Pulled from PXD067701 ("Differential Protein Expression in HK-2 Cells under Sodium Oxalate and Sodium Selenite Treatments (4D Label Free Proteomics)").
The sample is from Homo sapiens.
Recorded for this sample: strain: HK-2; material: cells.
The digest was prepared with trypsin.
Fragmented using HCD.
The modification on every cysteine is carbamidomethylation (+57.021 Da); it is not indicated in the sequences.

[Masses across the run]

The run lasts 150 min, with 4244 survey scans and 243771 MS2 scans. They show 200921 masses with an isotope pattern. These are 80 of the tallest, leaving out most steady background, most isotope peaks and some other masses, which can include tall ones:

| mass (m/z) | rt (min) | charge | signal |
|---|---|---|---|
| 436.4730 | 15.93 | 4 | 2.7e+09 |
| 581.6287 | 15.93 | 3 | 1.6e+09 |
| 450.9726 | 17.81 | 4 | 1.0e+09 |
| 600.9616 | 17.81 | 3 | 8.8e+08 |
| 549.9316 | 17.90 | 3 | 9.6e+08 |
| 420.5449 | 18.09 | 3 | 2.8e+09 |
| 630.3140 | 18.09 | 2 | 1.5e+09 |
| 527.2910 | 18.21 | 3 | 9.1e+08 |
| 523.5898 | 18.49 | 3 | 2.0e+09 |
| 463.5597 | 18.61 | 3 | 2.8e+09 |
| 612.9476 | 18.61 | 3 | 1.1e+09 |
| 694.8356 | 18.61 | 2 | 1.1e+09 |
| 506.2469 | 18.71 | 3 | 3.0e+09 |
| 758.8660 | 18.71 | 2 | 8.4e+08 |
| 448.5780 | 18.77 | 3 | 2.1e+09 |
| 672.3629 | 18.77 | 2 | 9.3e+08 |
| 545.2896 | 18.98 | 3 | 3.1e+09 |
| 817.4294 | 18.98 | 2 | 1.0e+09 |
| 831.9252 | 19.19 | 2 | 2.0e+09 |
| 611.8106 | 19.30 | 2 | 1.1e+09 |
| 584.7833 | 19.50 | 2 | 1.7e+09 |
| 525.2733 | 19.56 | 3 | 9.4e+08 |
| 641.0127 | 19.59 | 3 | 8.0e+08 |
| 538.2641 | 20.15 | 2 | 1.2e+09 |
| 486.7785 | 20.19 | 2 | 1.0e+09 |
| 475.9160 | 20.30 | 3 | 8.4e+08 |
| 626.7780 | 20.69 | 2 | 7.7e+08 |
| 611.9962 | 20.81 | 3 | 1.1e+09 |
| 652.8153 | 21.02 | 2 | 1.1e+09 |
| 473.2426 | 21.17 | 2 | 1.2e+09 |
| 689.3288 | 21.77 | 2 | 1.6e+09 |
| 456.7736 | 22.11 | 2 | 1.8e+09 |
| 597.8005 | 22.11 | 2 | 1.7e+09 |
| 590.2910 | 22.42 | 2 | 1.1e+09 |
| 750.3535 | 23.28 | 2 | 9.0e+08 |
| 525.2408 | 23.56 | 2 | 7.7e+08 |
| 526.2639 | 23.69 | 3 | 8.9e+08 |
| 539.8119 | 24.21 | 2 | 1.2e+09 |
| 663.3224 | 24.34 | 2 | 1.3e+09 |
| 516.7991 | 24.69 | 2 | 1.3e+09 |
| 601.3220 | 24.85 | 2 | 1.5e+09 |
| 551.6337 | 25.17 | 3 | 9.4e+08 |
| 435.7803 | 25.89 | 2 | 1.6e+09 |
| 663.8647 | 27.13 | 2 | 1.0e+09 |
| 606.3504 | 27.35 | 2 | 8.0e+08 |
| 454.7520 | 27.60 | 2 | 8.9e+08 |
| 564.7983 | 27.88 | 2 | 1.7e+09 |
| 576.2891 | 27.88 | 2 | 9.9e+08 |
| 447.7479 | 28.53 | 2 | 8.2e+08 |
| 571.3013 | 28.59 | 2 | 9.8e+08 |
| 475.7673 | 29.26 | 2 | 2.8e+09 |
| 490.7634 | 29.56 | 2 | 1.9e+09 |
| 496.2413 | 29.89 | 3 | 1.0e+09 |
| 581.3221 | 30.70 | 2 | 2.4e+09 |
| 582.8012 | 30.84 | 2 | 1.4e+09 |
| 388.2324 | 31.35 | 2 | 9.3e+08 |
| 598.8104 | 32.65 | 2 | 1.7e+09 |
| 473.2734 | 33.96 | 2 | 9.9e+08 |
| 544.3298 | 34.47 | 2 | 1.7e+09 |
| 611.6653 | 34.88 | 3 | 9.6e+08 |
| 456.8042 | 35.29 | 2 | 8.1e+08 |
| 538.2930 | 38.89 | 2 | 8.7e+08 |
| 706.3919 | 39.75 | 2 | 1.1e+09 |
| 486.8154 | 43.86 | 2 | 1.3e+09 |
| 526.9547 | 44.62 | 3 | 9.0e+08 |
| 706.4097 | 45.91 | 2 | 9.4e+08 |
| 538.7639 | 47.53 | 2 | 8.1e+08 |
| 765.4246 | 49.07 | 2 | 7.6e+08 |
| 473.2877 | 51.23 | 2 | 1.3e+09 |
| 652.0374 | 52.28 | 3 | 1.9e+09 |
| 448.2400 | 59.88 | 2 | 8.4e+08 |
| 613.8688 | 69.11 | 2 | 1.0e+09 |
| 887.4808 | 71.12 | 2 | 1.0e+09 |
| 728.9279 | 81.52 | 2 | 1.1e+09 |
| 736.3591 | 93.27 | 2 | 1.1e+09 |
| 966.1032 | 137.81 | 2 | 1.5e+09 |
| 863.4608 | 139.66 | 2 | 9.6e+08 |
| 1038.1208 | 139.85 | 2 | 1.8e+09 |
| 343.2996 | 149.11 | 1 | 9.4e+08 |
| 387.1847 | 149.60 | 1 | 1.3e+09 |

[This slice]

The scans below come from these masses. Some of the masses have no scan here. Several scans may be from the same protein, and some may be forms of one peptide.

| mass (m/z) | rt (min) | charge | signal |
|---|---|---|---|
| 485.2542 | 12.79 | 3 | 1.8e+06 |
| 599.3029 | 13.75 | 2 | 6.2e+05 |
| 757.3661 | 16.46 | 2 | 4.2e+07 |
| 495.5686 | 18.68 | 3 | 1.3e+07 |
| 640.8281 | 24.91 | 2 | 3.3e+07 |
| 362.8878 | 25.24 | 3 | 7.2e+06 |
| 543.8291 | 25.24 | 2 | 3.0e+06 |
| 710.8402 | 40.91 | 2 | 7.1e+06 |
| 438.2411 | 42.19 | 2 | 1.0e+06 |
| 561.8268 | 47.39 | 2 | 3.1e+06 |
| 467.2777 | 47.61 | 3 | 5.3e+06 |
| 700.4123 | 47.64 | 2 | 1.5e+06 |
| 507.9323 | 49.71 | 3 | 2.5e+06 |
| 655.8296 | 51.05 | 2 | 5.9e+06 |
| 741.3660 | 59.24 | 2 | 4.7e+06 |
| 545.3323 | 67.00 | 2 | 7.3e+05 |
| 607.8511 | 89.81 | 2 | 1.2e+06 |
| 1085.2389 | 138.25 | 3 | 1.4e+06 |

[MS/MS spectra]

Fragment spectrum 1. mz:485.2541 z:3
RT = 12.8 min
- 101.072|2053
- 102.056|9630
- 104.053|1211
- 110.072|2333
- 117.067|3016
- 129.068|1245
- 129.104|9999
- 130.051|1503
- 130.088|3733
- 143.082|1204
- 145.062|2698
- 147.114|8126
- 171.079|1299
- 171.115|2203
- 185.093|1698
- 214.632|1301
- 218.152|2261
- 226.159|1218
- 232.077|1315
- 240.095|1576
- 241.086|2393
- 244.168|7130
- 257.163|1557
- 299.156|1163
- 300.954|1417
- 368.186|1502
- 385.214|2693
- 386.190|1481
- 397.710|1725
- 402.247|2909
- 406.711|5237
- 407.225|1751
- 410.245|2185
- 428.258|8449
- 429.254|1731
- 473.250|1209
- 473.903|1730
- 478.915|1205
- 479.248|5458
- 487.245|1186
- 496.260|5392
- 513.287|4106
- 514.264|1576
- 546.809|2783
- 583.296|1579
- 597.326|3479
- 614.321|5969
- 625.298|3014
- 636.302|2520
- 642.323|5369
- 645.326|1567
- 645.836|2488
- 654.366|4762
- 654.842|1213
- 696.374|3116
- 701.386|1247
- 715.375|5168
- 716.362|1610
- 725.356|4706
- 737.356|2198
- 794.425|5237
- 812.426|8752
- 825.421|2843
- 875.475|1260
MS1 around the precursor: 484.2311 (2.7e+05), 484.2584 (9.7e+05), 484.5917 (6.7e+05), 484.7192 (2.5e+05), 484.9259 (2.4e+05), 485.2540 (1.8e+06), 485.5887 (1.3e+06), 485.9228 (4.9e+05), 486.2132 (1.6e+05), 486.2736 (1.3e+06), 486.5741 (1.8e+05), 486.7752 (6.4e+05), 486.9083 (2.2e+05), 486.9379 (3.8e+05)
Call: KQQQEPTGEPSPK, 0.99
From: High mobility group protein HMGI-C (HMGA2, P52926)
Assignments: 147.114 [y_1], 244.168 [y_2], 428.258 [y_4], 214.632 [y_4++], 614.321 [y_6], 715.375 [y_7], 812.426 [y_8], 406.711 [y_8++], 257.163 [b_2], 385.214 [b_3], 513.287 [b_4], 642.323 [b_5], 129.104 [y_1-H2O], 130.088 [y_1-NH3], 226.159 [y_2-H2O], 410.245 [y_4-H2O], 299.156 [y_6-NH3++], 794.425 [y_8-H2O], 397.710 [y_8-H2O++], 496.260 [b_4-NH3], 625.298 [b_5-NH3], 645.326 [b_12-H2O++], 479.248 [precursor-H2O+++], 185.093 [internal-PS], 101.072 [imm. Q], 102.056 [imm. E]

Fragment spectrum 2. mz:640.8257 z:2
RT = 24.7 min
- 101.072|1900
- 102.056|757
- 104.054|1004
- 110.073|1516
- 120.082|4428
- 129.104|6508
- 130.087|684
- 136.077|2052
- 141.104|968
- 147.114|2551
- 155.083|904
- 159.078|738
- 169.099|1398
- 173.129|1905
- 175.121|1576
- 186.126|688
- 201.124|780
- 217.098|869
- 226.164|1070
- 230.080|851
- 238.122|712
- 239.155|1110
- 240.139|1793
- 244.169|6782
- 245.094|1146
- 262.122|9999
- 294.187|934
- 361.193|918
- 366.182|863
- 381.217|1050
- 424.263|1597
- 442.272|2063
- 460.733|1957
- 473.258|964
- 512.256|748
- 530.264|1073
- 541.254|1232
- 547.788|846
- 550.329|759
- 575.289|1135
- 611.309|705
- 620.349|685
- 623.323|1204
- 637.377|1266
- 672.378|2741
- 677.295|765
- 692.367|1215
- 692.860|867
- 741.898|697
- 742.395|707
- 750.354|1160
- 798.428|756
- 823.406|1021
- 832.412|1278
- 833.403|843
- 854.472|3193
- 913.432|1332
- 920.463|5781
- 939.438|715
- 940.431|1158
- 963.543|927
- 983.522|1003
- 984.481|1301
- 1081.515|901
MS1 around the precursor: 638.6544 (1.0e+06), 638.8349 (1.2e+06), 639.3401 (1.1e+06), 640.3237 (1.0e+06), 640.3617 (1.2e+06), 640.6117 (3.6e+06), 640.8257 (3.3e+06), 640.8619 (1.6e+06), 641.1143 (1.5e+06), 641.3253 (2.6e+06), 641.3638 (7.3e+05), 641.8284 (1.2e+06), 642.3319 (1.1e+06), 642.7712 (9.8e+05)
Call: FNVPGSGNTYPK, 0.80; or something else, 0.20
From: PAT complex subunit CCDC47 (CCDC47, Q96A33), if the peptide is right
Assignments: 147.114 [y_1], 244.169 [y_2], 823.406 [y_8], 920.463 [y_9], 460.733 [y_9++], 262.122 [b_2], 361.193 [b_3], 129.104 [y_1-H2O], 130.087 [y_1-NH3], 245.094 [b_2-NH3], 120.082 [imm. F], 136.077 [imm. Y]

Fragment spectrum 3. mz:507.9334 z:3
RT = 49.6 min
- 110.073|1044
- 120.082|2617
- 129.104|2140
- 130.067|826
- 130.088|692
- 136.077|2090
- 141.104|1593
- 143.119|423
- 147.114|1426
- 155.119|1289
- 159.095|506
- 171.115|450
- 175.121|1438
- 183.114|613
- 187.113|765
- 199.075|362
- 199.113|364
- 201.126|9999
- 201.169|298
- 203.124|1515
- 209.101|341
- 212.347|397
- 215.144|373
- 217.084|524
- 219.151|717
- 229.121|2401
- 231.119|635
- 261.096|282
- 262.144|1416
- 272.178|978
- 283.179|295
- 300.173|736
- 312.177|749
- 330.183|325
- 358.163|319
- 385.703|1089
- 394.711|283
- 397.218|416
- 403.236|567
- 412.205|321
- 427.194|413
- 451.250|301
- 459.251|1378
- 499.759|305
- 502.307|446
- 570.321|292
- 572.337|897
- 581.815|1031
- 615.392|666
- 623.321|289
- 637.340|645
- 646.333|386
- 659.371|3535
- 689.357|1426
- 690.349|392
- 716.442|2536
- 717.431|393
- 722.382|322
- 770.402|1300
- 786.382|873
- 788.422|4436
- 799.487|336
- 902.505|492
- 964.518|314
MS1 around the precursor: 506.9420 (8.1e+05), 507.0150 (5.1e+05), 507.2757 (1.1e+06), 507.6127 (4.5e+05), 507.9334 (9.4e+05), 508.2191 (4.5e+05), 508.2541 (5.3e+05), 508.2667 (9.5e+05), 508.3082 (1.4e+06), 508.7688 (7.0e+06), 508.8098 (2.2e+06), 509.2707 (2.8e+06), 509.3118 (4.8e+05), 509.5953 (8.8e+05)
Call: VMEPTFKPWQMK, 0.70; or something else, 0.30
From: Presequence protease, mitochondrial (PITRM1, Q5JRX3), if the peptide is right
Assignments: 147.114 [y_1], 689.357 [y_5], 964.518 [y_7], 581.815 [y_9++], 646.333 [y_10++], 231.119 [b_2], 129.104 [y_1-H2O], 130.088 [y_1-NH3], 203.124 [a_2], 120.082 [imm. F], 159.095 [imm. W]

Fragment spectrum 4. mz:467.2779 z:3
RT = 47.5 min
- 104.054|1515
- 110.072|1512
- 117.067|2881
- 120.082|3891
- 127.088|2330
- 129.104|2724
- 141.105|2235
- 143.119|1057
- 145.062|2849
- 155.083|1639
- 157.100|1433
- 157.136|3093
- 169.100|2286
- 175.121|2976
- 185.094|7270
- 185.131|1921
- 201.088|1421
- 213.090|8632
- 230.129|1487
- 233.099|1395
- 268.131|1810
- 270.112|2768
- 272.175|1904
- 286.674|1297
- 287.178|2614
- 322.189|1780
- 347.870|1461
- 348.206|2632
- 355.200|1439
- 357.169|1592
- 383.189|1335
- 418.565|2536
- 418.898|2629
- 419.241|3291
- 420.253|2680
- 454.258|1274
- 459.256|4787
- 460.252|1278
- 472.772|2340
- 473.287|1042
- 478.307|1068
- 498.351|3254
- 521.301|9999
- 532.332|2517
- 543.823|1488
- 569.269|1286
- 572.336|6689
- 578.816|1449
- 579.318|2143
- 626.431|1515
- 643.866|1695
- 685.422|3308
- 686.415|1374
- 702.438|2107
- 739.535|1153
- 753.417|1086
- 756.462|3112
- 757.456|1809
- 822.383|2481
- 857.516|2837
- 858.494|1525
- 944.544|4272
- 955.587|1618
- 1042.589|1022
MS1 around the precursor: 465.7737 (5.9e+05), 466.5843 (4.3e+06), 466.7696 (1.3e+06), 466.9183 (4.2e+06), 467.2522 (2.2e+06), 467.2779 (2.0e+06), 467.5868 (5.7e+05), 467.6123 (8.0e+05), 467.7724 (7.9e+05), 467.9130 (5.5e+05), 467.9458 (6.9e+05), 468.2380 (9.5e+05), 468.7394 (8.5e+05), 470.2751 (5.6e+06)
Call: IAEMTDIKPILR, 0.90
From: Presequence protease, mitochondrial (PITRM1, Q5JRX3)
Assignments: 175.121 [y_1], 498.351 [y_4], 626.431 [y_5], 739.535 [y_6], 955.587 [y_8], 478.307 [y_8++], 543.823 [y_9++], 643.866 [y_11++], 185.131 [b_2], 157.136 [a_2], 104.054 [imm. M]

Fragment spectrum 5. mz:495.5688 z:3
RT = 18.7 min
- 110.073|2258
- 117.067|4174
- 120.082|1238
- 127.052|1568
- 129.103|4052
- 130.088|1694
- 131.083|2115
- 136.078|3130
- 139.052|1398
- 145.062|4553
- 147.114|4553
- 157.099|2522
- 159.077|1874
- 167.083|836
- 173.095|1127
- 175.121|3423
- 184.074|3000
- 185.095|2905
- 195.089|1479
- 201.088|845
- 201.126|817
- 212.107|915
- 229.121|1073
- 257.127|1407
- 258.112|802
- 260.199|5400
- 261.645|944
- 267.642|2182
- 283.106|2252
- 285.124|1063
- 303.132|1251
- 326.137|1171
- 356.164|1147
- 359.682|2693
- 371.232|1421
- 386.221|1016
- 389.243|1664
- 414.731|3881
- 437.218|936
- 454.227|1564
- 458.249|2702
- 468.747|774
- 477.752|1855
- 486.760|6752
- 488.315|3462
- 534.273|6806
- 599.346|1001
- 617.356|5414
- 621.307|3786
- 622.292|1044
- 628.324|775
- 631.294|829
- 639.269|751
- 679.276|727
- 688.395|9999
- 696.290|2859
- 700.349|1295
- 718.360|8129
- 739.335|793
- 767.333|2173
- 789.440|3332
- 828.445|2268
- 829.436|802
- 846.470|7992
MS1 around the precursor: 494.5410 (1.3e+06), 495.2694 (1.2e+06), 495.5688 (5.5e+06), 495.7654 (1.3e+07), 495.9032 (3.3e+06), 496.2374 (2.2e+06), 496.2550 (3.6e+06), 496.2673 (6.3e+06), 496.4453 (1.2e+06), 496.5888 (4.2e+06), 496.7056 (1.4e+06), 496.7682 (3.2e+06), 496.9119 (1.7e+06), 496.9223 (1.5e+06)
Call: GHMQQGGAPSPFDR, 0.99
From: ATP-dependent 6-phosphofructokinase, platelet type (PFKP, Q01813)
Assignments: 175.121 [y_1], 437.218 [y_3], 534.273 [y_4], 267.642 [y_4++], 621.307 [y_5], 718.360 [y_6], 359.682 [y_6++], 195.089 [b_2], 326.137 [b_3], 639.269 [b_6], 696.290 [b_7], 767.333 [b_8], 700.349 [y_6-H2O], 679.276 [b_7-NH3], 739.335 [a_8], 110.073 [imm. H], 120.082 [imm. F]

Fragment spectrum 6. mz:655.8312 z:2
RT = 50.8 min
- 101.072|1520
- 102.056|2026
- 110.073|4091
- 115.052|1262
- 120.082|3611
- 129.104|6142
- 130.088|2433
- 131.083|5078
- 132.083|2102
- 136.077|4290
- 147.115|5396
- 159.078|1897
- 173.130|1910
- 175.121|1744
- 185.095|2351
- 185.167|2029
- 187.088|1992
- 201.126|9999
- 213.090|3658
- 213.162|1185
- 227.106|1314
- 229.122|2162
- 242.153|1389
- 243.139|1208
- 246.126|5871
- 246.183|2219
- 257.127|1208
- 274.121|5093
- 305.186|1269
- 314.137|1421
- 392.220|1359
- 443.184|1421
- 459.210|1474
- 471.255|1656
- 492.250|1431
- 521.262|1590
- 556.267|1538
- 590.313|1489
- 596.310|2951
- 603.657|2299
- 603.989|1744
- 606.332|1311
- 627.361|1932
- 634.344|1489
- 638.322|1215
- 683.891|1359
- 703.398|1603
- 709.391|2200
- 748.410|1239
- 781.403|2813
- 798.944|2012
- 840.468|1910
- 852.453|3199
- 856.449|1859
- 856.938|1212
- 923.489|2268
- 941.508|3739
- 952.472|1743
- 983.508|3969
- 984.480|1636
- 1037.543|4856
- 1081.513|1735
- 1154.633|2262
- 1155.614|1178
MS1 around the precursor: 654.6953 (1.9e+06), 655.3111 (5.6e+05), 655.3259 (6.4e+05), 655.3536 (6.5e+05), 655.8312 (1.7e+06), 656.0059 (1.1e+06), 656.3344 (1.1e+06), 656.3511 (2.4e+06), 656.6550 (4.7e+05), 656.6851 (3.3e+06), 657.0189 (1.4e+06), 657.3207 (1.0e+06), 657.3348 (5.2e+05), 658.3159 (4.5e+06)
Call: SWNAAFLESSAK, 0.99
From: GTP-binding protein Rheb (RHEB, Q15382)
Assignments: 147.115 [y_1], 305.186 [y_3], 392.220 [y_4], 521.262 [y_5], 634.344 [y_6], 781.403 [y_7], 852.453 [y_8], 923.489 [y_9], 1037.543 [y_10], 274.121 [b_2], 459.210 [b_4], 129.104 [y_1-H2O], 130.088 [y_1-NH3], 201.126 [y_2-NH3], 246.126 [a_2], 257.127 [internal-NAA], 102.056 [imm. E], 120.082 [imm. F]

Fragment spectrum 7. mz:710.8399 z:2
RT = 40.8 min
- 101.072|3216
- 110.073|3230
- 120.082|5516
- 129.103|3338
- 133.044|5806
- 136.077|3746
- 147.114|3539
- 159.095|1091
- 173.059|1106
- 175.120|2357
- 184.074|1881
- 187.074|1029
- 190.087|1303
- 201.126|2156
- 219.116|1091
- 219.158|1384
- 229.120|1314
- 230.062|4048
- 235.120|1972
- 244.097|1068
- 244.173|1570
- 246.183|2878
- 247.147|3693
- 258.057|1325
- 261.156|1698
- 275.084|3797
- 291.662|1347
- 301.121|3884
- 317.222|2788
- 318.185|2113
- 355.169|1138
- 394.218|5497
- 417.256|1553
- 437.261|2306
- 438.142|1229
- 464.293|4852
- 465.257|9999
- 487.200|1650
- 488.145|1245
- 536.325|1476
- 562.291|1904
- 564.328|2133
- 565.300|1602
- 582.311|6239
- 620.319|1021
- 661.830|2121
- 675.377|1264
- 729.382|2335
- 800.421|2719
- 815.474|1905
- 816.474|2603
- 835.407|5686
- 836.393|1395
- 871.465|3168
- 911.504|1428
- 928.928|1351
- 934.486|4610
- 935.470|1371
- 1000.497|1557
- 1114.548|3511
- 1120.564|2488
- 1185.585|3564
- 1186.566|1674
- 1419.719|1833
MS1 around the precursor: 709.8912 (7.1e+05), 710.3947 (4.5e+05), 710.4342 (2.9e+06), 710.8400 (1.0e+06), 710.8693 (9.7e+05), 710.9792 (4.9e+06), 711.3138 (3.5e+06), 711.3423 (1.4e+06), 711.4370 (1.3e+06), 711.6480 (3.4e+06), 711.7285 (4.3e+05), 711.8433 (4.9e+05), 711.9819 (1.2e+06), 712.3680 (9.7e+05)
Call: DGQWVCISDVNK, 0.90
From: Protein SEC13 homolog (SEC13, P55735)
Assignments: 147.114 [y_1], 261.156 [y_2], 562.291 [y_5], 675.377 [y_6], 835.407 [y_7], 934.486 [y_8], 1120.564 [y_9], 173.059 [b_2], 301.121 [b_3], 487.200 [b_4], 129.103 [y_1-H2O], 101.072 [imm. Q], 133.044 [imm. C(cam)], 159.095 [imm. W]

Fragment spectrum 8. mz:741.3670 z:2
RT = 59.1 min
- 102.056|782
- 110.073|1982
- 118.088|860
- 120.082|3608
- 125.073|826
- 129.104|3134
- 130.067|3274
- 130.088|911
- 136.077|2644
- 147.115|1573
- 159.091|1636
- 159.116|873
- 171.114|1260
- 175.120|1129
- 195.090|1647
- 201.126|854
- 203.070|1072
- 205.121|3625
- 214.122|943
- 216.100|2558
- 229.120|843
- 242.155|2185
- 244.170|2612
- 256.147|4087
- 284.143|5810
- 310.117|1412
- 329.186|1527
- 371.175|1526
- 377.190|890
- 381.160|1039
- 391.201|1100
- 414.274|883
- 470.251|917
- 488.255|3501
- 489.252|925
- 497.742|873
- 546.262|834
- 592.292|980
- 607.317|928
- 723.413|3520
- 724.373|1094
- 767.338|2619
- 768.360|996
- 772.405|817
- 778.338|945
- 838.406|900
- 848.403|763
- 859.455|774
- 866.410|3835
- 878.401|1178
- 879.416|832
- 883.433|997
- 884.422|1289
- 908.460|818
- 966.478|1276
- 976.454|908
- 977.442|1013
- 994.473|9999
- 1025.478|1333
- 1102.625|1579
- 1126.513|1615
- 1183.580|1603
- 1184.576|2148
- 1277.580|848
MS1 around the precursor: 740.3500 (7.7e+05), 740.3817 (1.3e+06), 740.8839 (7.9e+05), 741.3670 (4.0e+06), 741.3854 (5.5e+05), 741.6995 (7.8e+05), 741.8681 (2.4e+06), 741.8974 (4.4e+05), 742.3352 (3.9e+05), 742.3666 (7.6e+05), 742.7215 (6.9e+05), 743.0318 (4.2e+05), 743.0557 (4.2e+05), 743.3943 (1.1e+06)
Call: DSGQLEHVQPWSV, 0.99
From: ATP-dependent 6-phosphofructokinase, platelet type (PFKP, Q01813)
Assignments: 118.088 [y_1], 205.121 [y_2], 391.201 [y_3], 488.255 [y_4], 203.070 [b_2], 767.338 [b_7], 866.410 [b_8], 994.473 [b_9], 497.742 [b_9++], 546.262 [b_10++], 1277.580 [b_11], 470.251 [y_4-H2O], 848.403 [b_8-H2O], 976.454 [b_9-H2O], 977.442 [b_9-NH3], 966.478 [a_9], 371.175 [internal-PWS], 102.056 [imm. E], 110.073 [imm. H], 159.091 [imm. W]

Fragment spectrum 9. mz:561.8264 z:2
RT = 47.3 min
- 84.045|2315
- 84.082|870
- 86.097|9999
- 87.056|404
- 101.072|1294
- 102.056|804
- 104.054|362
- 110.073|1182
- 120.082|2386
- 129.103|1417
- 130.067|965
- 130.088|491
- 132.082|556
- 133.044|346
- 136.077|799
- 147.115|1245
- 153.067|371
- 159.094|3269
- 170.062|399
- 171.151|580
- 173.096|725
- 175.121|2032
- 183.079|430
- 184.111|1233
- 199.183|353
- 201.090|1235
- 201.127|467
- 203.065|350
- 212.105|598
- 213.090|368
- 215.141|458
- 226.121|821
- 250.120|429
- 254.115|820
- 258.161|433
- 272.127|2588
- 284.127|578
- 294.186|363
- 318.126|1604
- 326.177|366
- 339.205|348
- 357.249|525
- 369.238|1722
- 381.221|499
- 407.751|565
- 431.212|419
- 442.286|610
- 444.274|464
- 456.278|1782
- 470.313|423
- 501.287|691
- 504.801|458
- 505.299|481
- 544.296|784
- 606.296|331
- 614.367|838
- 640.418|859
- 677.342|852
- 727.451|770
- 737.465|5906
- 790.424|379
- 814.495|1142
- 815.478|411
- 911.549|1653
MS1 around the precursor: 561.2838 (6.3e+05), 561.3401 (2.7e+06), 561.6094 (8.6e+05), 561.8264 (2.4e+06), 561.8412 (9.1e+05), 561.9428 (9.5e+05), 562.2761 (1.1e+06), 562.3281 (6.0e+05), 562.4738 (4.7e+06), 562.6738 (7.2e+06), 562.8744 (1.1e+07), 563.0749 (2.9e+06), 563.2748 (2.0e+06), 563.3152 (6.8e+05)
Call: NPPPVIAWTK, 0.55; or something else, 0.45
From: Peroxidasin homolog (PXDN, Q92626), if the peptide is right
Assignments: 147.115 [y_1], 814.495 [y_7], 407.751 [y_7++], 911.549 [y_8], 456.278 [y_8++], 504.801 [y_9++], 212.105 [b_2], 129.103 [y_1-H2O], 130.088 [y_1-NH3], 87.056 [a_1], 184.111 [a_2], 294.186 [internal-PPV], 84.082 [imm. K-NH3], 86.097 [imm. L/I], 159.094 [imm. W], 505.299 [y_9++ 13C]

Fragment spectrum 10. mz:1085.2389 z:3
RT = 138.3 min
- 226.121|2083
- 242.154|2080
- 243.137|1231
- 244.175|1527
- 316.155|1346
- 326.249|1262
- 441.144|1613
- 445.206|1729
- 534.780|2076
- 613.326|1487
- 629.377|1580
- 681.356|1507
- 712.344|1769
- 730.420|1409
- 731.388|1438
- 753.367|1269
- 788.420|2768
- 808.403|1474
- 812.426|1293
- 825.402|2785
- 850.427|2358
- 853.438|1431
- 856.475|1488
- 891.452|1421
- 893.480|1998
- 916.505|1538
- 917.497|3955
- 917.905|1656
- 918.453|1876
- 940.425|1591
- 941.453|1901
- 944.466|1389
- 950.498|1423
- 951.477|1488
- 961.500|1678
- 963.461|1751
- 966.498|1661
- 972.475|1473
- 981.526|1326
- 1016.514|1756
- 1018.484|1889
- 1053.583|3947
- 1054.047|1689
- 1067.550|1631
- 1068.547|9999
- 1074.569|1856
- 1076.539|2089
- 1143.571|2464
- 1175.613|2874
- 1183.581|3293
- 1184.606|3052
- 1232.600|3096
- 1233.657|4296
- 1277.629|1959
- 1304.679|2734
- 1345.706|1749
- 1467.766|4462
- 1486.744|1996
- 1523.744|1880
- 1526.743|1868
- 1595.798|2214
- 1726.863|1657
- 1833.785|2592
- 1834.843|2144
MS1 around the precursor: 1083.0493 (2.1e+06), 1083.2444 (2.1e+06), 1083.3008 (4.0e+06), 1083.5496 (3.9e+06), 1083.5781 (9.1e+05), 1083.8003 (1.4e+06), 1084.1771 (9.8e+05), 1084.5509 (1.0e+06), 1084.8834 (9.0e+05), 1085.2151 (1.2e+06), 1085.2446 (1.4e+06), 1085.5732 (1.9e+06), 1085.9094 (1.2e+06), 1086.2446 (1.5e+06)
Call: GLASLEQLYLHFNQIETLDPDSFQHLPK, 0.90
From: Peroxidasin homolog (PXDN, Q92626)
Assignments: 856.475 [y_7], 1068.547 [y_9], 534.780 [y_9++], 1183.581 [y_10], 1526.743 [y_13], 941.453 [y_16++], 242.154 [b_3], 613.326 [b_11++], 1486.744 [b_13], 681.356 [b_7-H2O]

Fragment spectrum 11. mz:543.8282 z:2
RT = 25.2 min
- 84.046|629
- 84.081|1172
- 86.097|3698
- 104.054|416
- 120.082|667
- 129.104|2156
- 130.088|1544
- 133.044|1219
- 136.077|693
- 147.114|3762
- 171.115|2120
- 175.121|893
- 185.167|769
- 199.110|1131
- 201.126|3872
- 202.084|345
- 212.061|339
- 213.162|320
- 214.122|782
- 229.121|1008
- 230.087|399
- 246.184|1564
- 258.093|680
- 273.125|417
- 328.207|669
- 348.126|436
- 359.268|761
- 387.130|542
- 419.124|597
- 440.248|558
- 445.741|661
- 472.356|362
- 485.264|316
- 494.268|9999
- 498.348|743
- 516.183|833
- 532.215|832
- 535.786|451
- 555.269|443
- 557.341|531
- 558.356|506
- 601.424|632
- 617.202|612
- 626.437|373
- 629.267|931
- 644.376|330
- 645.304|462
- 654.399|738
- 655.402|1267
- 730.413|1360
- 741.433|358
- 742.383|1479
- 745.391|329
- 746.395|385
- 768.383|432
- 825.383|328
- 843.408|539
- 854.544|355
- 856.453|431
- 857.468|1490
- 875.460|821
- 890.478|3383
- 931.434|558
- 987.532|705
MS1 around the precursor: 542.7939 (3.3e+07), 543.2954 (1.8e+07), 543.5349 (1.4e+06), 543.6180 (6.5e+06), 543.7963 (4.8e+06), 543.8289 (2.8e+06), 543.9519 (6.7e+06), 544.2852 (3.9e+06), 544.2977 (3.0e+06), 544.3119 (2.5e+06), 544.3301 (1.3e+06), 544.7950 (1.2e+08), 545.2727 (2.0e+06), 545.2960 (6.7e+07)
Against scan 4, the neutral mass is about 313.17 Da lighter. The peaks in common include scan 4's y_1, y_4 and y_5.
Call: MTDIKPILR, 0.55; or something else, 0.45
From: Presequence protease, mitochondrial (PITRM1, Q5JRX3), if the peptide is right
Assignments: 175.121 [y_1], 498.348 [y_4], 626.437 [y_5], 854.544 [y_7], 348.126 [b_3], 84.081 [imm. K-NH3], 86.097 [imm. L/I], 104.054 [imm. M]

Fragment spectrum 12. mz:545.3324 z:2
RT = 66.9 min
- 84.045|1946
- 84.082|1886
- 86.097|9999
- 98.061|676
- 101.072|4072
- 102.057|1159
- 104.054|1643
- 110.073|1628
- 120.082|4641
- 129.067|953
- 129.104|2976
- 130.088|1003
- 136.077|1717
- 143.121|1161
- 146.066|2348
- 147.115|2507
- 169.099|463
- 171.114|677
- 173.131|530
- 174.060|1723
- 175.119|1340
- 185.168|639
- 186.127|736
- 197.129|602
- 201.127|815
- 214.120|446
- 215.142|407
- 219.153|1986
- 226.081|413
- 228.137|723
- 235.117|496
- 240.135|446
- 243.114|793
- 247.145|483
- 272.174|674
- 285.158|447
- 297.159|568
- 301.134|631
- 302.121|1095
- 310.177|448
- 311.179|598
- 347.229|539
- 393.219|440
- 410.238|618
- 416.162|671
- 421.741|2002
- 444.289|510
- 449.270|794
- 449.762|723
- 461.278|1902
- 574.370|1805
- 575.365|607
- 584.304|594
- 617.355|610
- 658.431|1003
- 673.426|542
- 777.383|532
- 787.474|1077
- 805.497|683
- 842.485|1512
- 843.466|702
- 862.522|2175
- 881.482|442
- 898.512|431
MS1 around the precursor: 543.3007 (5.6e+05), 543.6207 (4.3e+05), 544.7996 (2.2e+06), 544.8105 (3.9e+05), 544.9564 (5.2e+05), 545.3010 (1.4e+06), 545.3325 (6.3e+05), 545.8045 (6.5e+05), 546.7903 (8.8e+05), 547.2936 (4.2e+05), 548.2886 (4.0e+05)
Call: GAVGFITVVAR, 0.85; or something else, 0.15
From: Phosphoinositide 3-kinase regulatory subunit 4 (PIK3R4, Q99570)
Assignments: 175.119 [y_1], 658.431 [y_6], 805.497 [y_7], 862.522 [y_8], 129.067 [b_2], 228.137 [b_3], 285.158 [b_4], 101.072 [a_2], 461.278 [internal-FITV], 86.097 [imm. L/I], 120.082 [imm. F]

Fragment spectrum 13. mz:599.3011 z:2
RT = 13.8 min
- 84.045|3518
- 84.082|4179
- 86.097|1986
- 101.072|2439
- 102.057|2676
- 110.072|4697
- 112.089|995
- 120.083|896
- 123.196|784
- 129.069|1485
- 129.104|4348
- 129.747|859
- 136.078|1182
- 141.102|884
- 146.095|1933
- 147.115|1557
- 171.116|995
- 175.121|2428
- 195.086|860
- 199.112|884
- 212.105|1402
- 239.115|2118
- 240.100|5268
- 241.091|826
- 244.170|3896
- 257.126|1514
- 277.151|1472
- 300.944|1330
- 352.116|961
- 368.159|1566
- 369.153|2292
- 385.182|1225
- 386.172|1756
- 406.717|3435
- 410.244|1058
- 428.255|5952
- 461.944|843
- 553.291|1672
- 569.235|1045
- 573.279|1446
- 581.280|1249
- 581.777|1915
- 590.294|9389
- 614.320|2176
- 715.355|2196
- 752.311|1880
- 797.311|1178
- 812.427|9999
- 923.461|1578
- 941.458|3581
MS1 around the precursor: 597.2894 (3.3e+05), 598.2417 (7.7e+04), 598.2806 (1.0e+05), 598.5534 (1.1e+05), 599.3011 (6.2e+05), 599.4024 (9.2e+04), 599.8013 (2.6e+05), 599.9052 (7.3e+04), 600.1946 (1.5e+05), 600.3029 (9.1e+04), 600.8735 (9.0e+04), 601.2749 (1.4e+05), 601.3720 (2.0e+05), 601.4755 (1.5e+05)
Compared with scan 1, the neutral mass is about 256.15 Da lighter. The peaks in common include that scan's y_1, y_2, y_4, y_6, y_8 and y_8++. Moved by the same mass: scan 1's b_4 to 257.126 (b_2 here), b_5 to 386.172 (b_3 here).
Call: QQEPTGEPSPK, 0.99
From: High mobility group protein HMGI-C (HMGA2, P52926)
Assignments: 147.115 [y_1], 244.170 [y_2], 428.255 [y_4], 614.320 [y_6], 812.427 [y_8], 406.717 [y_8++], 941.458 [y_9], 257.126 [b_2], 386.172 [b_3], 129.104 [y_1-H2O], 410.244 [y_4-H2O], 923.461 [y_9-H2O], 239.115 [b_2-H2O], 240.100 [b_2-NH3], 368.159 [b_3-H2O], 101.072 [a_1], 590.294 [precursor-H2O++], 171.116 [internal-PT-CO], 199.112 [internal-PT], 84.045 [imm. E-H2O], 84.082 [imm. K-NH3], 102.057 [imm. E]

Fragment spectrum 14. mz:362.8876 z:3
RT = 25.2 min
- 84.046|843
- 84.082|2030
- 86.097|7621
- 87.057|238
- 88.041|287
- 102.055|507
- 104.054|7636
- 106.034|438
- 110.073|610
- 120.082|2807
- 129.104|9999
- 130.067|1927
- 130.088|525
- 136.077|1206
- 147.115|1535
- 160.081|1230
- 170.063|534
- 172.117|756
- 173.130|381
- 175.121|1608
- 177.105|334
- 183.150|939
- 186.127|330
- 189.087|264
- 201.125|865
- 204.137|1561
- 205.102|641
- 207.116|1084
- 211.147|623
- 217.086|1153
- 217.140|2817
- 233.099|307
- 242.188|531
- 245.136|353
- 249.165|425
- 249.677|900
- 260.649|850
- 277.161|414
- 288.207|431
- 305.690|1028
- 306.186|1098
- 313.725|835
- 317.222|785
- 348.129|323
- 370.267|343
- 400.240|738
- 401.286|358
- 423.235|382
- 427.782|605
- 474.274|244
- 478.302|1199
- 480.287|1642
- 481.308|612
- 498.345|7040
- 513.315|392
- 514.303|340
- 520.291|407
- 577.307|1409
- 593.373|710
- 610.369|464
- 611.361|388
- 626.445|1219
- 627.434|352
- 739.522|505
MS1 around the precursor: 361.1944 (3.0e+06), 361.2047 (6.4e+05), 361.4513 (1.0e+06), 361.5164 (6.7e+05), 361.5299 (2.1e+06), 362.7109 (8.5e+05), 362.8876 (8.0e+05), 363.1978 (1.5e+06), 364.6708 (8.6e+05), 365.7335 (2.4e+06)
Compared with scan 4, the neutral mass is about 313.17 Da lighter. Recurring here: that scan's y_1, y_4, y_5, y_6 and y_8++.
Call: MTDIKPILR, 0.99
From: Presequence protease, mitochondrial (PITRM1, Q5JRX3)
Assignments: 175.121 [y_1], 288.207 [y_2], 401.286 [y_3], 498.345 [y_4], 249.677 [y_4++], 626.445 [y_5], 313.725 [y_5++], 739.522 [y_6], 370.267 [y_6++], 427.782 [y_7++], 478.302 [y_8++], 233.099 [b_2], 348.129 [b_3], 205.102 [a_2], 84.082 [imm. K-NH3], 86.097 [imm. L/I], 88.041 [imm. D], 104.054 [imm. M]

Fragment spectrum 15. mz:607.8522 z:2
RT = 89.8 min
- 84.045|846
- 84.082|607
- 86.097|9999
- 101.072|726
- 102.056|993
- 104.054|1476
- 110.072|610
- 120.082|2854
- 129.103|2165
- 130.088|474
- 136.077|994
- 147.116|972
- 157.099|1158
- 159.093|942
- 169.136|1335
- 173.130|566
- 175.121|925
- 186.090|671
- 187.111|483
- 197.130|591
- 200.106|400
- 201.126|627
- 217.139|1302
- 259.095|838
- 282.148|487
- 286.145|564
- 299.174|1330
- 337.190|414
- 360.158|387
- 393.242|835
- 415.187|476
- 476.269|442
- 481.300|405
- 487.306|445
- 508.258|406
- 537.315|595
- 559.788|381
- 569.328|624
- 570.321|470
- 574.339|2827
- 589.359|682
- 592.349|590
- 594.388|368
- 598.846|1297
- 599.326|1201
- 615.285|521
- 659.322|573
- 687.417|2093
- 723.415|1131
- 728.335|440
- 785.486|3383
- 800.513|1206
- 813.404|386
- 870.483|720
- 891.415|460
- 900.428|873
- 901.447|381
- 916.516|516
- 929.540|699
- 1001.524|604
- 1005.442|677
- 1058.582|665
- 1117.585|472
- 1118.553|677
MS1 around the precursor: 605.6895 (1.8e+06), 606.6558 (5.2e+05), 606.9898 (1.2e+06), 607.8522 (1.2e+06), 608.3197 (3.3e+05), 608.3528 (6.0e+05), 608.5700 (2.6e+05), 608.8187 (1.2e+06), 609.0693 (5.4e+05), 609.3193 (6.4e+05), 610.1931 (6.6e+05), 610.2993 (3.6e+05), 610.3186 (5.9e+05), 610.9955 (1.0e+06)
Call: GVEELISALQR, 0.99
From: Nitric oxide-associated protein 1 (NOA1, Q8NC60)
Assignments: 175.121 [y_1], 487.306 [y_4], 574.339 [y_5], 687.417 [y_6], 800.513 [y_7], 929.540 [y_8], 1058.582 [y_9], 157.099 [b_2], 286.145 [b_3], 415.187 [b_4], 570.321 [y_10-H2O++], 129.103 [a_2], 598.846 [precursor-H2O++], 599.326 [precursor-NH3++], 173.130 [internal-IS-CO], 201.126 [internal-IS], 259.095 [internal-EE], 84.045 [imm. E-H2O], 86.097 [imm. L/I], 101.072 [imm. Q], 102.056 [imm. E]

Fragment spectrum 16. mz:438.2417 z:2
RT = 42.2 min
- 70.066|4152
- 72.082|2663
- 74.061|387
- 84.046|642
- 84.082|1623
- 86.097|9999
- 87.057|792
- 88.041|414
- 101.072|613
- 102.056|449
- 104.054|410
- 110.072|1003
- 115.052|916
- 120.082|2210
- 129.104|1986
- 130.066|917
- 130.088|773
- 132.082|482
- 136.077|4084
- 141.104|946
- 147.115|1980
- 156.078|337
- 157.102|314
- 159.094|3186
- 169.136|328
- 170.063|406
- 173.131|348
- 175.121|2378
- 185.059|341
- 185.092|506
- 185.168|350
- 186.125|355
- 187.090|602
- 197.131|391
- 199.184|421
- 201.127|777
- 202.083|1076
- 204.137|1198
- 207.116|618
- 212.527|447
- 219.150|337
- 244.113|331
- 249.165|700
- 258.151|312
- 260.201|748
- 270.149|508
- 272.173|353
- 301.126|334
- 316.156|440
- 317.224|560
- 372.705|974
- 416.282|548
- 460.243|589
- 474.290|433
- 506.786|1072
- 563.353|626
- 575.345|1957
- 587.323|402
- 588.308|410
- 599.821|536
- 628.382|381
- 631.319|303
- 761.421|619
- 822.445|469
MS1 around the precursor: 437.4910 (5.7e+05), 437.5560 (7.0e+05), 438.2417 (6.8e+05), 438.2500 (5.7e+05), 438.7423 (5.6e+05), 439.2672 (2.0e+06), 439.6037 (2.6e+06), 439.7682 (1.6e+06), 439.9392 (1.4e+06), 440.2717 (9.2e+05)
Call: GGWTDVLK, 0.98
From: Bcl-2-related ovarian killer protein (BOK, Q9UMX3)
Assignments: 147.115 [y_1], 260.201 [y_2], 474.290 [y_4], 575.345 [y_5], 761.421 [y_6], 115.052 [b_2], 301.126 [b_3], 129.104 [y_1-H2O], 130.088 [y_1-NH3], 372.705 [y_6-NH3++], 87.057 [a_2], 72.082 [imm. V], 74.061 [imm. T], 84.082 [imm. K-NH3], 86.097 [imm. L/I], 88.041 [imm. D], 159.094 [imm. W]

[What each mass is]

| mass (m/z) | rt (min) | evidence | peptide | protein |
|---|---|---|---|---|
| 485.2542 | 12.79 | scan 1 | KQQQEPTGEPSPK | HMGA2 |
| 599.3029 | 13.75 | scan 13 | QQEPTGEPSPK | HMGA2 |
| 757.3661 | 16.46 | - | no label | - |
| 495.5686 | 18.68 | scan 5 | GHMQQGGAPSPFDR | PFKP |
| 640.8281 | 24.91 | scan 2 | FNVPGSGNTYPK (uncertain) | CCDC47, if the peptide is right |
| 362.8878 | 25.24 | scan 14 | MTDIKPILR | PITRM1 |
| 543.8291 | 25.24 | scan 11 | MTDIKPILR (uncertain) | PITRM1, if the peptide is right |
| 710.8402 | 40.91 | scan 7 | DGQWVCISDVNK | SEC13 |
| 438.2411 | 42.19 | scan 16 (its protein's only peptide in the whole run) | GGWTDVLK | BOK (rests on one peptide) |
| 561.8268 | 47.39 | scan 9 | NPPPVIAWTK (uncertain) | PXDN, if the peptide is right |
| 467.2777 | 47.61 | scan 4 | IAEMTDIKPILR | PITRM1 |
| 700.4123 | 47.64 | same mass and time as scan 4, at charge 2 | IAEMTDIKPILR | PITRM1 |
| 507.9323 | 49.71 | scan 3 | VMEPTFKPWQMK (uncertain) | PITRM1, if the peptide is right |
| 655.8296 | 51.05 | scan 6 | SWNAAFLESSAK | RHEB |
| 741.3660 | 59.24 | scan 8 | DSGQLEHVQPWSV | PFKP |
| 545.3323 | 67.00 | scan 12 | GAVGFITVVAR | PIK3R4 |
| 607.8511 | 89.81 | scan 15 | GVEELISALQR | NOA1 |
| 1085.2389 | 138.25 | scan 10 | GLASLEQLYLHFNQIETLDPDSFQHLPK | PXDN |

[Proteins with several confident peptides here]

- Scans 1 and 13: 2 peptides of High mobility group protein HMGI-C (HMGA2, P52926). These scans cover residues 34-46 of its 109 residues.
- Scans 4 and 14: 2 peptides of Presequence protease, mitochondrial (PITRM1, Q5JRX3). These scans cover residues 752-763 of its 1037 residues. Scans 3 and 11 may belong here too.
- Scans 5 and 8: 2 peptides of ATP-dependent 6-phosphofructokinase, platelet type (PFKP, Q01813). These scans cover residues 670-683 and 772-784 of its 784 residues.